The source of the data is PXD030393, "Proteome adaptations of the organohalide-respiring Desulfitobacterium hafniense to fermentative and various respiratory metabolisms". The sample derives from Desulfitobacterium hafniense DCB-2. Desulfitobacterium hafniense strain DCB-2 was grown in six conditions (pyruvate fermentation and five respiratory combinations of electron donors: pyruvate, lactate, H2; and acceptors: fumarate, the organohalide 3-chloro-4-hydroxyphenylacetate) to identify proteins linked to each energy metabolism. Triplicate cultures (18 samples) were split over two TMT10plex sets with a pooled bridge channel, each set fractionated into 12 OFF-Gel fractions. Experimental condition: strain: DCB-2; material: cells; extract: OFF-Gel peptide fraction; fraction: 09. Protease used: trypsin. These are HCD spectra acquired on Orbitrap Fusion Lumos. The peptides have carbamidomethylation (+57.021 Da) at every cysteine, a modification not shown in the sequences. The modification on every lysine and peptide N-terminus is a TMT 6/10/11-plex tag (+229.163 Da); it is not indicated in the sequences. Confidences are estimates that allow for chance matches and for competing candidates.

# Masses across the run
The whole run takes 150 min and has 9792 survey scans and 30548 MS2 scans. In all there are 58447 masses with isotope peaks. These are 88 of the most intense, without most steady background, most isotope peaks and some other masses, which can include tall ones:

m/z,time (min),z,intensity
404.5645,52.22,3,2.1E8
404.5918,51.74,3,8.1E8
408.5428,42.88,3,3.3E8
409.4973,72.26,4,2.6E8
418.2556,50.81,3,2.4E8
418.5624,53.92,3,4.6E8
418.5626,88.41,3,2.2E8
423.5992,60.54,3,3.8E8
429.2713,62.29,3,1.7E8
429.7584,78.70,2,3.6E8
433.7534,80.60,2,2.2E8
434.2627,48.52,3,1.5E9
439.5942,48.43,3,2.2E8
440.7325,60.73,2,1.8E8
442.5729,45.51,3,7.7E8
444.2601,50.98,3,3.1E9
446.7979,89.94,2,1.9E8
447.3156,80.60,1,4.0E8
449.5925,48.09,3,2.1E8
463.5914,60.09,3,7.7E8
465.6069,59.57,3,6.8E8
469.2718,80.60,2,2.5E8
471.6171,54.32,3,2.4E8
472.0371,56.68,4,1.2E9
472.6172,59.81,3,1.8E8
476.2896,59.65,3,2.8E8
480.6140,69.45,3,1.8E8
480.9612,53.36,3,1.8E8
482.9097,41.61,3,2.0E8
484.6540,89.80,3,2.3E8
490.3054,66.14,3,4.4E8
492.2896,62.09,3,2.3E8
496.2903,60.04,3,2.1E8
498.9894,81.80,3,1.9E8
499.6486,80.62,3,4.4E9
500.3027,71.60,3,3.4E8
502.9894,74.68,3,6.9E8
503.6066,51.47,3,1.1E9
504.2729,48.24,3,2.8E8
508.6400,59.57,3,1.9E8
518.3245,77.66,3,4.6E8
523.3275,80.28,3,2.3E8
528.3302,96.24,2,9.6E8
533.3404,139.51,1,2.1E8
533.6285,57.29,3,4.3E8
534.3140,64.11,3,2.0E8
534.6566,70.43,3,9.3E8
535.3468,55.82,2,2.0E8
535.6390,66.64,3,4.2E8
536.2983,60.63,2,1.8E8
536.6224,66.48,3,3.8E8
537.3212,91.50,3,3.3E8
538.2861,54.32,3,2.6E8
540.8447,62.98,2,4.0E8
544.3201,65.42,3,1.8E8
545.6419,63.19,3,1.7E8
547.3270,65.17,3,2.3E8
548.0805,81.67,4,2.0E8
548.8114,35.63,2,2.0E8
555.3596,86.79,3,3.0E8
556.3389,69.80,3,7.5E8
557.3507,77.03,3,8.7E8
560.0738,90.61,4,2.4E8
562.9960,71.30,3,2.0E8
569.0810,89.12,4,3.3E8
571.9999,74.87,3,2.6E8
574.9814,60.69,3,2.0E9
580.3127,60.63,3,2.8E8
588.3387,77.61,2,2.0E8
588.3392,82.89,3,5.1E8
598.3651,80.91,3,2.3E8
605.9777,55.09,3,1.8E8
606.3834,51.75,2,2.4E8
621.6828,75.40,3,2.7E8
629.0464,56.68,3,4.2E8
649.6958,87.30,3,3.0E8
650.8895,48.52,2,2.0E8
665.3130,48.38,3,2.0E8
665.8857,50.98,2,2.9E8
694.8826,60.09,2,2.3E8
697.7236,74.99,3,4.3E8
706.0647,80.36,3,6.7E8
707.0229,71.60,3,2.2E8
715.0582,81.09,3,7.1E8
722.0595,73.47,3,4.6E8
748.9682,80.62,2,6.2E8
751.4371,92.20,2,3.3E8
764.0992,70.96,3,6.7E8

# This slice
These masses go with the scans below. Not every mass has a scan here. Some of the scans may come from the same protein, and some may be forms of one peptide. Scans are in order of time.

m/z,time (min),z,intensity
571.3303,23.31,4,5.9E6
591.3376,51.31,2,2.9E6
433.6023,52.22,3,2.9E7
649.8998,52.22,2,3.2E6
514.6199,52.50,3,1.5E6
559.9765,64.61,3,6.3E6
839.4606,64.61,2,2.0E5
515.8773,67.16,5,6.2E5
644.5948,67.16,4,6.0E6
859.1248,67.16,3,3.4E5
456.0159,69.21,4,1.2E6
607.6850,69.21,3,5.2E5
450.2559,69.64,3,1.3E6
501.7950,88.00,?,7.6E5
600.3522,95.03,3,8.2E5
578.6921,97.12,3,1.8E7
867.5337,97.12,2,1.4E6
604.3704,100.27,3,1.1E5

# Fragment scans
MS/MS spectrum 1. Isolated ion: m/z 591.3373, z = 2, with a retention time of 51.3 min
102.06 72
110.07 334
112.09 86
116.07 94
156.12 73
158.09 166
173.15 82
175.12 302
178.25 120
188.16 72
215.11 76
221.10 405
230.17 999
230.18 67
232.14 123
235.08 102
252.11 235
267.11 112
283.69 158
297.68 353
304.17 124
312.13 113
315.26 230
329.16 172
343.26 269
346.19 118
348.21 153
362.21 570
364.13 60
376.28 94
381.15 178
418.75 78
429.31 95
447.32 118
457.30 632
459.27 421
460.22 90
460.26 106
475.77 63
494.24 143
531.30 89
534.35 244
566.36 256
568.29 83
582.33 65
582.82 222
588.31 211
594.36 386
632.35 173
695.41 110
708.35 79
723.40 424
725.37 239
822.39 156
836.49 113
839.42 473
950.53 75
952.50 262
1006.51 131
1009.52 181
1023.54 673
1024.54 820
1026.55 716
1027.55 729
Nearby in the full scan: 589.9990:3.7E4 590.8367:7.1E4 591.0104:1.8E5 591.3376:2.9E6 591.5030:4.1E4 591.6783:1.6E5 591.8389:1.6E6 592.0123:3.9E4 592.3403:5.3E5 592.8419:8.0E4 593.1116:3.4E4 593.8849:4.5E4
Top hit: LNHELNGR - 99%
From: DUF3893 domain-containing protein (Dhaf_0647, B8FVS6)
Explained peaks: {"175.12": "y1", "232.14": "y2", "346.19": "y3", "459.27": "y4", "588.31": "y5", "725.37": "y6", "839.42": "y7", "343.26": "b1", "457.30": "b2", "594.36": "b3", "723.40": "b4", "362.21": "b4^2", "836.49": "b5", "418.75": "b5^2", "950.53": "b6", "475.77": "b6^2", "158.09": "y1-NH3", "215.11": "y2-NH3", "329.16": "y3-NH3", "708.35": "y6-NH3", "822.39": "y7-NH3", "315.26": "a1", "429.31": "a2", "566.36": "a3", "695.41": "a4", "582.33": "p-H2O^2", "582.82": "p-NH3^2", "252.11": "int NH", "267.11": "int HE", "381.15": "int NHE", "494.24": "int NHEL", "102.06": "imm. E", "110.07": "imm. H", "112.09": "imm. R-NH3", "230.17": "tag ion"}

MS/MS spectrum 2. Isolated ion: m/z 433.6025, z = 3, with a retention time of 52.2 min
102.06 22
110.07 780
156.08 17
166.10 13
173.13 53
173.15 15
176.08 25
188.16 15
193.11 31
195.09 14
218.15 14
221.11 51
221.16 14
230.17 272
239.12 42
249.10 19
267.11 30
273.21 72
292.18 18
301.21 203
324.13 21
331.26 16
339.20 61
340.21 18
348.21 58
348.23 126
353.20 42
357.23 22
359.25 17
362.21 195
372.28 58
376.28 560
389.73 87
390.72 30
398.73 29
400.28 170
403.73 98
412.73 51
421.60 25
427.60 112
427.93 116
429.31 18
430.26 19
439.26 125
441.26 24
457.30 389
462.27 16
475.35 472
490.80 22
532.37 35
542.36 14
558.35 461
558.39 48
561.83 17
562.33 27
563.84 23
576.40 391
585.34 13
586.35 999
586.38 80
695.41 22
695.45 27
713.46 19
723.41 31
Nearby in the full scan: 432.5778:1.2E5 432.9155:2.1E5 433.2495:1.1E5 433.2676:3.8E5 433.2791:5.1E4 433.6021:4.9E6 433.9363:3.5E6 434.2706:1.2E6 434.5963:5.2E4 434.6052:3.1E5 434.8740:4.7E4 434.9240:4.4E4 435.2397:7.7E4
Top hit: AVGEHTVK - 99%
From: YbbR family protein (Dhaf_0833, B8FX10)
Explained peaks: {"376.28": "y1", "475.35": "y2", "576.40": "y3", "713.46": "y4", "357.23": "y4^2", "301.21": "b1", "400.28": "b2", "457.30": "b3", "586.35": "b4", "723.41": "b5", "362.21": "b5^2", "412.73": "b6^2", "462.27": "b7^2", "359.25": "y1-NH3", "558.39": "y3-H2O", "695.45": "y4-H2O", "348.23": "y4-H2O^2", "441.26": "y6-H2O^2", "490.80": "y7-H2O^2", "353.20": "b5-H2O^2", "403.73": "b6-H2O^2", "273.21": "a1", "372.28": "a2", "429.31": "a3", "558.35": "a4", "695.41": "a5", "427.60": "p-H2O^3", "221.11": "int HT-H2O", "239.12": "int HT", "249.10": "int EH-H2O", "267.11": "int EH", "324.13": "int GEH", "102.06": "imm. E", "110.07": "imm. H", "230.17": "tag ion", "427.93": "p-H2O^3 iso1"}

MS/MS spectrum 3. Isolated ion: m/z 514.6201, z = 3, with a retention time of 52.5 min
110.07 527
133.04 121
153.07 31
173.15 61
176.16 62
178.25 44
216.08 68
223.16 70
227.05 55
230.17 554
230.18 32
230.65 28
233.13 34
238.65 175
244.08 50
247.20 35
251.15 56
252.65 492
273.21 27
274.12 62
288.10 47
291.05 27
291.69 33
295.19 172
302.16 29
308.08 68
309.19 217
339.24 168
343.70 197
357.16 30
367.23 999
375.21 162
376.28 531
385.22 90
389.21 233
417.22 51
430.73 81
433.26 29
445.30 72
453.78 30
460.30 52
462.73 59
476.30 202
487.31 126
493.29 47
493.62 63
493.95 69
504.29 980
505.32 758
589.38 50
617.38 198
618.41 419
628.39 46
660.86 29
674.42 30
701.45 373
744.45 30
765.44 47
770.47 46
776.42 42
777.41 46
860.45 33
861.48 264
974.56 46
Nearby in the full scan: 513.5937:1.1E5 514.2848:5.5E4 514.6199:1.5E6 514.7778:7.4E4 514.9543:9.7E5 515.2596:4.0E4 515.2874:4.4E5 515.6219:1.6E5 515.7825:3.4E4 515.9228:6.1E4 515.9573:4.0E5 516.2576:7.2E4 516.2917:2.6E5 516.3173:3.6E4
Top hit: HHLCM(ox)IEK - 99%
From: Transcriptional regulator, LysR family (Dhaf_4911, B8G0G9)
Explained peaks: {"376.28": "y1", "505.32": "y2", "618.41": "y3", "765.44": "y4", "367.23": "b1", "504.29": "b2", "252.65": "b2^2", "617.38": "b3", "309.19": "b3^2", "777.41": "b4", "389.21": "b4^2", "462.73": "b5^2", "487.31": "y2-H2O", "701.45": "y4-CH4SO", "861.48": "y5-CH4SO", "974.56": "y6-CH4SO", "860.45": "b5-CH4SO", "339.24": "a1", "476.30": "a2", "589.38": "a3", "493.29": "p-CH4SO^3", "223.16": "int HL-CO", "251.15": "int HL", "274.12": "int LC", "308.08": "int CM(ox)", "110.07": "imm. H", "133.04": "imm. C(cam)", "230.17": "tag ion", "493.62": "p-CH4SO^3 iso1", "493.95": "p-CH4SO^3 iso2"}

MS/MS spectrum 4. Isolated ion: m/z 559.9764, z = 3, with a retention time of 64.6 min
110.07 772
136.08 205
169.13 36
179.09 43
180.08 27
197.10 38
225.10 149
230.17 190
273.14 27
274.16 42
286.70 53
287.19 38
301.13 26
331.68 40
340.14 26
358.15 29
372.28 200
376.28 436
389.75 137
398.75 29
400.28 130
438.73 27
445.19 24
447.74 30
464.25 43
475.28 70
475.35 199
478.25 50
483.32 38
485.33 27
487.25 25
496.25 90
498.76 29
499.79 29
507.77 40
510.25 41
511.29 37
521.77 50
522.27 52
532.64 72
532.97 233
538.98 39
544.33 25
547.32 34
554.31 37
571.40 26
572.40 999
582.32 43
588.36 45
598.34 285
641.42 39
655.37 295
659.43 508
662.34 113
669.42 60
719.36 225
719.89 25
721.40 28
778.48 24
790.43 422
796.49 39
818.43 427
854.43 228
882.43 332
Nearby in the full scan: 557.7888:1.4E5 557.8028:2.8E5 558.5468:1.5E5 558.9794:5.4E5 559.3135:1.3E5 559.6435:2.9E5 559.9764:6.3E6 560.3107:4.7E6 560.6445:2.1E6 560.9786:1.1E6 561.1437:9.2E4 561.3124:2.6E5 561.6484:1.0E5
Top hit: GIM(ox)DGYHSPVK - 99%
From: DUF3893 domain-containing protein (Dhaf_0647, B8FVS6)
Explained peaks: {"376.28": "y1", "475.35": "y2", "572.40": "y3", "286.70": "y3^2", "659.43": "y4", "796.49": "y5", "398.75": "y5^2", "287.19": "b1", "400.28": "b2", "547.32": "b3", "662.34": "b4", "719.36": "b5", "882.43": "b6", "510.25": "b7^2", "641.42": "y4-H2O", "778.48": "y5-H2O", "389.75": "y5-H2O^2", "499.79": "y7-H2O^2", "483.32": "b3-CH4SO", "598.34": "b4-CH4SO", "655.37": "b5-CH4SO", "818.43": "b6-CH4SO", "372.28": "a2", "854.43": "a6", "554.31": "p-NH3^3", "197.10": "int HS-CO", "225.10": "int HS", "273.14": "int YH-CO", "301.13": "int YH", "358.15": "int GYH", "445.19": "int GYHS", "110.07": "imm. H", "136.08": "imm. Y", "230.17": "tag ion"}

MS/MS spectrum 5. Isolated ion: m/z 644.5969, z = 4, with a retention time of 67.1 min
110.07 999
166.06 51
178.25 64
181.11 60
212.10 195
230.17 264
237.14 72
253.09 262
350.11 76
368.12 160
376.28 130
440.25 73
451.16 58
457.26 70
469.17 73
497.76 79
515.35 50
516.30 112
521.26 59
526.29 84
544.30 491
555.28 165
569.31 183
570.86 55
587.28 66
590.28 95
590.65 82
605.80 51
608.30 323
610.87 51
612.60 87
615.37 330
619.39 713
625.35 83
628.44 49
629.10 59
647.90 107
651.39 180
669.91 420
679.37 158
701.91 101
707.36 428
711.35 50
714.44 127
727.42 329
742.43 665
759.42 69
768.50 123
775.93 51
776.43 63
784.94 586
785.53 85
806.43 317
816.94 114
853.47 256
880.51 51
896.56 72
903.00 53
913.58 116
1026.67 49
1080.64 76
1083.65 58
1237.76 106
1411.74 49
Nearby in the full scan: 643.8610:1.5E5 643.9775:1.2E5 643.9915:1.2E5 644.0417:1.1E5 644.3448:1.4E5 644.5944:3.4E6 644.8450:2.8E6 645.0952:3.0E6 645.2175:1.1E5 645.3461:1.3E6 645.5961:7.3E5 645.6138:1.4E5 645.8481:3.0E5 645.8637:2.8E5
Top hit: M(ox)GSSVVHDDTPNIQGM(ox)IRK - 99%
From: Large ribosomal subunit protein uL30 (rpmD, B8G1Y4)
Explained peaks: {"376.28": "y1", "651.39": "y9^2", "701.91": "y10^2", "759.42": "y11^2", "816.94": "y12^2", "590.65": "y13^3", "521.26": "b3", "608.30": "b4", "707.36": "b5", "806.43": "b6", "587.28": "b9^2", "515.35": "y2-NH3", "628.44": "y3-NH3", "785.53": "y5-CH4SO", "913.58": "y6-CH4SO", "1026.67": "y7-CH4SO", "1237.76": "y9-CH4SO", "619.39": "y9-CH4SO^2", "669.91": "y10-CH4SO^2", "727.42": "y11-CH4SO^2", "784.94": "y12-CH4SO^2", "457.26": "b3-CH4SO", "544.30": "b4-CH4SO", "590.28": "b4-H2O", "742.43": "b6-CH4SO", "679.37": "a5", "368.12": "int HDD", "469.17": "int HDDT", "110.07": "imm. H", "230.17": "tag ion"}

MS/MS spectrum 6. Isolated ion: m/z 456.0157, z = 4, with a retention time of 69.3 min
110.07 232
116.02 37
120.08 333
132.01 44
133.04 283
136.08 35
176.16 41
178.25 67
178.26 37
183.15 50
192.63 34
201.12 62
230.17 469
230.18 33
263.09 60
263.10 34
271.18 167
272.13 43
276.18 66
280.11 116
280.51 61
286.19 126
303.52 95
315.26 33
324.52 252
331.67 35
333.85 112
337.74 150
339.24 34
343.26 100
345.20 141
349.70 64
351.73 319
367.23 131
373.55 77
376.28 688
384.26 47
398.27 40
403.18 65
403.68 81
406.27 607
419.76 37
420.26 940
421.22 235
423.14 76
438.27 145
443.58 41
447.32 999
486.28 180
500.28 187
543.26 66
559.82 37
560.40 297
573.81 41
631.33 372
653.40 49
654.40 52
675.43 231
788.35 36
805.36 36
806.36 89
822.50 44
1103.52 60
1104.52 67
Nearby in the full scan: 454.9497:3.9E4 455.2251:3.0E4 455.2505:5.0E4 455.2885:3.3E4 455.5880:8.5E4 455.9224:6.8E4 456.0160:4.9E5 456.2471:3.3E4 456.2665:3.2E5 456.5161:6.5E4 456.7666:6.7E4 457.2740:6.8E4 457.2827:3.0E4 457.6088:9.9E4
Top hit: DKHCFDLAK - 99%
From: 23S rRNA (guanine(745)-N(1))-methyltransferase N-terminal domain-containing protein (Dhaf_0279, B8G0S8)
Explained peaks: {"376.28": "y1", "447.32": "y2", "560.40": "y3", "675.43": "y4", "822.50": "y5", "345.20": "b1", "351.73": "b2^2", "420.26": "b3^2", "280.51": "b3^3", "500.28": "b4^2", "333.85": "b4^3", "573.81": "b5^2", "631.33": "b6^2", "421.22": "b6^3", "263.10": "int FD", "423.14": "int CFD", "110.07": "imm. H", "120.08": "imm. F", "133.04": "imm. C(cam)", "230.17": "tag ion"}

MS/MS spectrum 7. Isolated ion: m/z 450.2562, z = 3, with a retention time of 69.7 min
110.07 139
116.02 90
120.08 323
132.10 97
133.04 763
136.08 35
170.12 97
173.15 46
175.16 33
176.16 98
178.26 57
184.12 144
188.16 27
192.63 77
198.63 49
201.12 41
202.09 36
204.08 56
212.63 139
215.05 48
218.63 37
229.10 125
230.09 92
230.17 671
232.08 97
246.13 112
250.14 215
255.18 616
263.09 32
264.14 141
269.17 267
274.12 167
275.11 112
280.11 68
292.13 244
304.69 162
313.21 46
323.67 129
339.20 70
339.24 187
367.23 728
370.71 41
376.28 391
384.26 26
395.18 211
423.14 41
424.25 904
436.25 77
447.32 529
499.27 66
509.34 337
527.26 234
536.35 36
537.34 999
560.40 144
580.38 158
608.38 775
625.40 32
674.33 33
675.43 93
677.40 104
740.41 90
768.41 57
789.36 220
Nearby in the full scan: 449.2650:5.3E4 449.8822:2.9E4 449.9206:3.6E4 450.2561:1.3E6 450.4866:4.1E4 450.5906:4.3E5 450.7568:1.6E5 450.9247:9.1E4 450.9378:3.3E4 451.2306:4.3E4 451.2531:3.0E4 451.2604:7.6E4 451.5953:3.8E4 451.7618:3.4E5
Compared with scan 6, the neutral mass is about 472.29 Da lighter. The peaks in common include scan 6's y1, y2, y3 and y4. Moved by the same mass, divided by the ion's charge: scan 6's b3^2 to 184.12 (b1^2 here), b4^2 to 264.14 (b2^2 here), b6^2 to 395.18 (b4^2 here).
Top hit: HCFDLAK - 99%
From: 23S rRNA (guanine(745)-N(1))-methyltransferase N-terminal domain-containing protein (Dhaf_0279, B8G0S8)
Explained peaks: {"376.28": "y1", "447.32": "y2", "560.40": "y3", "675.43": "y4", "367.23": "b1", "184.12": "b1^2", "527.26": "b2", "264.14": "b2^2", "674.33": "b3", "789.36": "b4", "395.18": "b4^2", "339.24": "a1", "499.27": "a2", "423.14": "int CFD", "110.07": "imm. H", "120.08": "imm. F", "133.04": "imm. C(cam)", "230.17": "tag ion"}

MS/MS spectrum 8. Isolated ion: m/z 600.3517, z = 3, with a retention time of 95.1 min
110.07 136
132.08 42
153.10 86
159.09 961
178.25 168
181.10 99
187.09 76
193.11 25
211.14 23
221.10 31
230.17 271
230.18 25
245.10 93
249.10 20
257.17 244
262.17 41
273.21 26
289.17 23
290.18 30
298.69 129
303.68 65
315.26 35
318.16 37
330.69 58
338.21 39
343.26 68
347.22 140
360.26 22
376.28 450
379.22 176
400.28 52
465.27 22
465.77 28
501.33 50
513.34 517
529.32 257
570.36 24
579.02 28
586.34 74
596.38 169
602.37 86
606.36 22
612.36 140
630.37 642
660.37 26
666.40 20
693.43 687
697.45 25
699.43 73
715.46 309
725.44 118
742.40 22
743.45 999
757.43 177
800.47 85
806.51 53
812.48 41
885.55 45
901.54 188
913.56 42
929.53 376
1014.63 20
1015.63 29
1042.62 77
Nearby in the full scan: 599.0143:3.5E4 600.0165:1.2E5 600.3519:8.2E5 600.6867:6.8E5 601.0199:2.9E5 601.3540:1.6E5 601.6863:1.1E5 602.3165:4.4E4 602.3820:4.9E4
Top hit: LGETLWLPM(ox)HK - 99%
From: DUF3893 domain-containing protein (Dhaf_0647, B8FVS6)
Explained peaks: {"376.28": "y1", "513.34": "y2", "257.17": "y2^2", "660.37": "y3", "330.69": "y3^2", "757.43": "y4", "379.22": "y4^2", "343.26": "b1", "400.28": "b2", "529.32": "b3", "630.37": "b4", "743.45": "b5", "929.53": "b6", "1042.62": "b7", "596.38": "y3-CH4SO", "298.69": "y3-CH4SO^2", "693.43": "y4-CH4SO", "347.22": "y4-CH4SO^2", "806.51": "y5-CH4SO", "612.36": "b4-H2O", "725.44": "b5-H2O", "315.26": "a1", "501.33": "a3", "602.37": "a4", "715.46": "a5", "901.54": "a6", "1014.63": "a7", "579.02": "p-CH4SO^3", "211.14": "int LP", "245.10": "int PM(ox)", "110.07": "imm. H", "159.09": "imm. W", "230.17": "tag ion"}

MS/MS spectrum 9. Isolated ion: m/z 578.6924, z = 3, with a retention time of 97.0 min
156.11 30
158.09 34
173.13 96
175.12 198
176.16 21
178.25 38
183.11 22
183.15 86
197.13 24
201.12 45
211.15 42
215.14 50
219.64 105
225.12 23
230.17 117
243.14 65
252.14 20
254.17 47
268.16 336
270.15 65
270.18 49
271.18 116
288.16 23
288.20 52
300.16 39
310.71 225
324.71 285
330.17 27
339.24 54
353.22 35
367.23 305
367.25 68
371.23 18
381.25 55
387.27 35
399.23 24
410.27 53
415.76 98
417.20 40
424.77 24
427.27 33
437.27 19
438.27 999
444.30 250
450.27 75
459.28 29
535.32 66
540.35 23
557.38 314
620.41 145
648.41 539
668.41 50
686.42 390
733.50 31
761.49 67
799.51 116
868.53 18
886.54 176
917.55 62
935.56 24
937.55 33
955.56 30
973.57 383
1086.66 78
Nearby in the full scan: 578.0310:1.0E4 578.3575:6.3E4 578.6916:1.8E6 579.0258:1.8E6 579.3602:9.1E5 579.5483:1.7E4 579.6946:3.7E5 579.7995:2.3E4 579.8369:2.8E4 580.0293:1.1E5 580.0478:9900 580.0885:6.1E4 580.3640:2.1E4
Top hit: HAPLISSIEIGVIR - 99%
From: ATP synthase epsilon chain (atpC, B8FZ33)
Explained peaks: {"175.12": "y1", "288.20": "y2", "387.27": "y3", "444.30": "y4", "557.38": "y5", "686.42": "y6", "799.51": "y7", "886.54": "y8", "973.57": "y9", "1086.66": "y10", "367.23": "b1", "438.27": "b2", "219.64": "b2^2", "535.32": "b3", "268.16": "b3^2", "648.41": "b4", "324.71": "b4^2", "761.49": "b5", "381.25": "b5^2", "424.77": "b6^2", "935.56": "b7", "158.09": "y1-NH3", "271.18": "y2-NH3", "427.27": "y4-NH3", "540.35": "y5-NH3", "668.41": "y6-H2O", "868.53": "y8-H2O", "955.56": "y9-H2O", "415.76": "b6-H2O^2", "917.55": "b7-H2O", "459.28": "b7-H2O^2", "339.24": "a1", "410.27": "a2", "620.41": "a4", "733.50": "a5", "173.13": "int IS-CO", "183.11": "int IS-H2O", "183.15": "int PL-CO", "201.12": "int IS", "211.15": "int PL", "215.14": "int IE-CO", "225.12": "int IE-H2O", "243.14": "int IE", "270.15": "int ISS-H2O", "270.18": "int IGV", "288.16": "int ISS", "300.16": "int EIG", "330.17": "int SIE", "399.23": "int EIGV", "417.20": "int SSIE", "230.17": "tag ion"}

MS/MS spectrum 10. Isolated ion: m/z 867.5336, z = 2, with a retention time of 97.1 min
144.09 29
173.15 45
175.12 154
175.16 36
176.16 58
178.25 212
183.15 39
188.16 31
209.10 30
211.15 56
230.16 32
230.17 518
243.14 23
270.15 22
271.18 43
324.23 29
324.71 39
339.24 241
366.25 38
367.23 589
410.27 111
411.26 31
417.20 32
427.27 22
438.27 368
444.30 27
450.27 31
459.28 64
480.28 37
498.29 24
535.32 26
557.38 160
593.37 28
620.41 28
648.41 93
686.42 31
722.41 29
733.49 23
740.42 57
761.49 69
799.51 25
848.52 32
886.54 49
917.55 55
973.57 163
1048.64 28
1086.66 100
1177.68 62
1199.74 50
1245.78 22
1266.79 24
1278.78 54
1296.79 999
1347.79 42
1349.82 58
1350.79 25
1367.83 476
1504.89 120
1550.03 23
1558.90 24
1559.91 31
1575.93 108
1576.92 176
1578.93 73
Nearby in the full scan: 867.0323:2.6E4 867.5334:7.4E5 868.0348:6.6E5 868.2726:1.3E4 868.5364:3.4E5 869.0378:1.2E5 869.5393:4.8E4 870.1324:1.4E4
Same neutral mass as scan 9, in a different charge state and at about the same time. The peaks in common include that scan's y1, y4, y5, y6, y7, y8, y9 and y10.
Top hit: HAPLISSIEIGVIR - 99%
From: ATP synthase epsilon chain (atpC, B8FZ33)
Explained peaks: {"175.12": "y1", "444.30": "y4", "557.38": "y5", "686.42": "y6", "799.51": "y7", "886.54": "y8", "973.57": "y9", "1086.66": "y10", "1199.74": "y11", "1296.79": "y12", "1367.83": "y13", "367.23": "b1", "438.27": "b2", "535.32": "b3", "648.41": "b4", "761.49": "b5", "848.52": "b6", "1048.64": "b8", "1177.68": "b9", "1347.79": "b11", "271.18": "y2-NH3", "427.27": "y4-NH3", "1278.78": "y12-H2O", "1349.82": "y13-H2O", "1350.79": "y13-NH3", "917.55": "b7-H2O", "459.28": "b7-H2O^2", "339.24": "a1", "410.27": "a2", "620.41": "a4", "733.49": "a5", "183.15": "int PL-CO", "211.15": "int PL", "243.14": "int IE", "324.23": "int PLI", "411.26": "int PLIS", "417.20": "int SSIE", "498.29": "int PLISS", "230.17": "tag ion"}

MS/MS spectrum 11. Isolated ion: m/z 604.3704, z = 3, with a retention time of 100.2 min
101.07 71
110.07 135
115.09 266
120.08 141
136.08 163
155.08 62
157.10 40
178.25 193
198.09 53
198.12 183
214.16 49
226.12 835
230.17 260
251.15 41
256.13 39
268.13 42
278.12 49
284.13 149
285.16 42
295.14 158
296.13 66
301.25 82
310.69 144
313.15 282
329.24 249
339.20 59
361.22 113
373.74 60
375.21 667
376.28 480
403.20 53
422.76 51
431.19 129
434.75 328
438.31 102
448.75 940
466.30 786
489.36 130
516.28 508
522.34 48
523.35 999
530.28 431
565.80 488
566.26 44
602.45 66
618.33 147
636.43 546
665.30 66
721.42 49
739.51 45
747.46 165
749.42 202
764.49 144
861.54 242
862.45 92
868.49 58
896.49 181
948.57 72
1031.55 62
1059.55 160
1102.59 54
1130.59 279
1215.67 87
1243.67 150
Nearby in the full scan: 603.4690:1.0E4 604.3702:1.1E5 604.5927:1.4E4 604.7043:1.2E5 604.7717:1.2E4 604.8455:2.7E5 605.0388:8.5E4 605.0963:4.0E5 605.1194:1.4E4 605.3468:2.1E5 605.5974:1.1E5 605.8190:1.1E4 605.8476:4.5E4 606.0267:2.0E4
Top hit: STAQ(deam)PFPLHLLK - 75%; else anything else - 25%
From: DUF3893 domain-containing protein (Dhaf_0647, B8FVS6), if the peptide is right
Explained peaks: {"376.28": "y1", "489.36": "y2", "602.45": "y3", "739.51": "y4", "618.33": "b4", "862.45": "b6", "110.07": "imm. H", "120.08": "imm. F", "230.17": "tag ion"}

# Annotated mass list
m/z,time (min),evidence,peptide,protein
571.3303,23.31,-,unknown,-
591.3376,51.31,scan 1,LNHELNGR,DUF3893 domain-containing protein (B8FVS6)
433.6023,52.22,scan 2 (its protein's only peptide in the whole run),AVGEHTVK,YbbR family protein (B8FX10) (rests on one peptide)
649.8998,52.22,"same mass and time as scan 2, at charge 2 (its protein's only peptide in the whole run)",AVGEHTVK,YbbR family protein (B8FX10) (rests on one peptide)
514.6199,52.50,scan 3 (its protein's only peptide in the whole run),HHLCM(ox)IEK,"Transcriptional regulator, LysR family (B8G0G9) (rests on one peptide)"
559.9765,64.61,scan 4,GIM(ox)DGYHSPVK,DUF3893 domain-containing protein (B8FVS6)
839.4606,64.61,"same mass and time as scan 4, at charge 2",GIM(ox)DGYHSPVK,DUF3893 domain-containing protein (B8FVS6)
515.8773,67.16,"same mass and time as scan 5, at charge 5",M(ox)GSSVVHDDTPNIQGM(ox)IRK,rpmD
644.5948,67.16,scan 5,M(ox)GSSVVHDDTPNIQGM(ox)IRK,rpmD
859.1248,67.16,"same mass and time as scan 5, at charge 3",M(ox)GSSVVHDDTPNIQGM(ox)IRK,rpmD
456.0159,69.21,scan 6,DKHCFDLAK,23S rRNA (guanine(745)-N(1))-methyltransferase N-terminal domain-containing protein (B8G0S8)
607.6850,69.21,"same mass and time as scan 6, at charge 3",DKHCFDLAK,23S rRNA (guanine(745)-N(1))-methyltransferase N-terminal domain-containing protein (B8G0S8)
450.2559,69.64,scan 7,HCFDLAK,23S rRNA (guanine(745)-N(1))-methyltransferase N-terminal domain-containing protein (B8G0S8)
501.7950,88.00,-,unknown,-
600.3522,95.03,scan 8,LGETLWLPM(ox)HK,DUF3893 domain-containing protein (B8FVS6)
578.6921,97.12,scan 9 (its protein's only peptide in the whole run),HAPLISSIEIGVIR,atpC (rests on one peptide)
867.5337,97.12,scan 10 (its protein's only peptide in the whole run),HAPLISSIEIGVIR,atpC (rests on one peptide)
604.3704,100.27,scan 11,STAQ(deam)PFPLHLLK (uncertain),"DUF3893 domain-containing protein (B8FVS6), if the peptide is right"

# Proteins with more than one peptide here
- Scans 1, 4 and 8: 3 peptides of DUF3893 domain-containing protein (Dhaf_0647, B8FVS6). These scans cover residues 37-47, 507-514 and 598-608 of its 854 residues. Scan 11 may belong here too.
- Scans 6 and 7: 2 peptides of 23S rRNA (guanine(745)-N(1))-methyltransferase N-terminal domain-containing protein (Dhaf_0279, B8G0S8). These scans cover residues 40-48 of its 302 residues.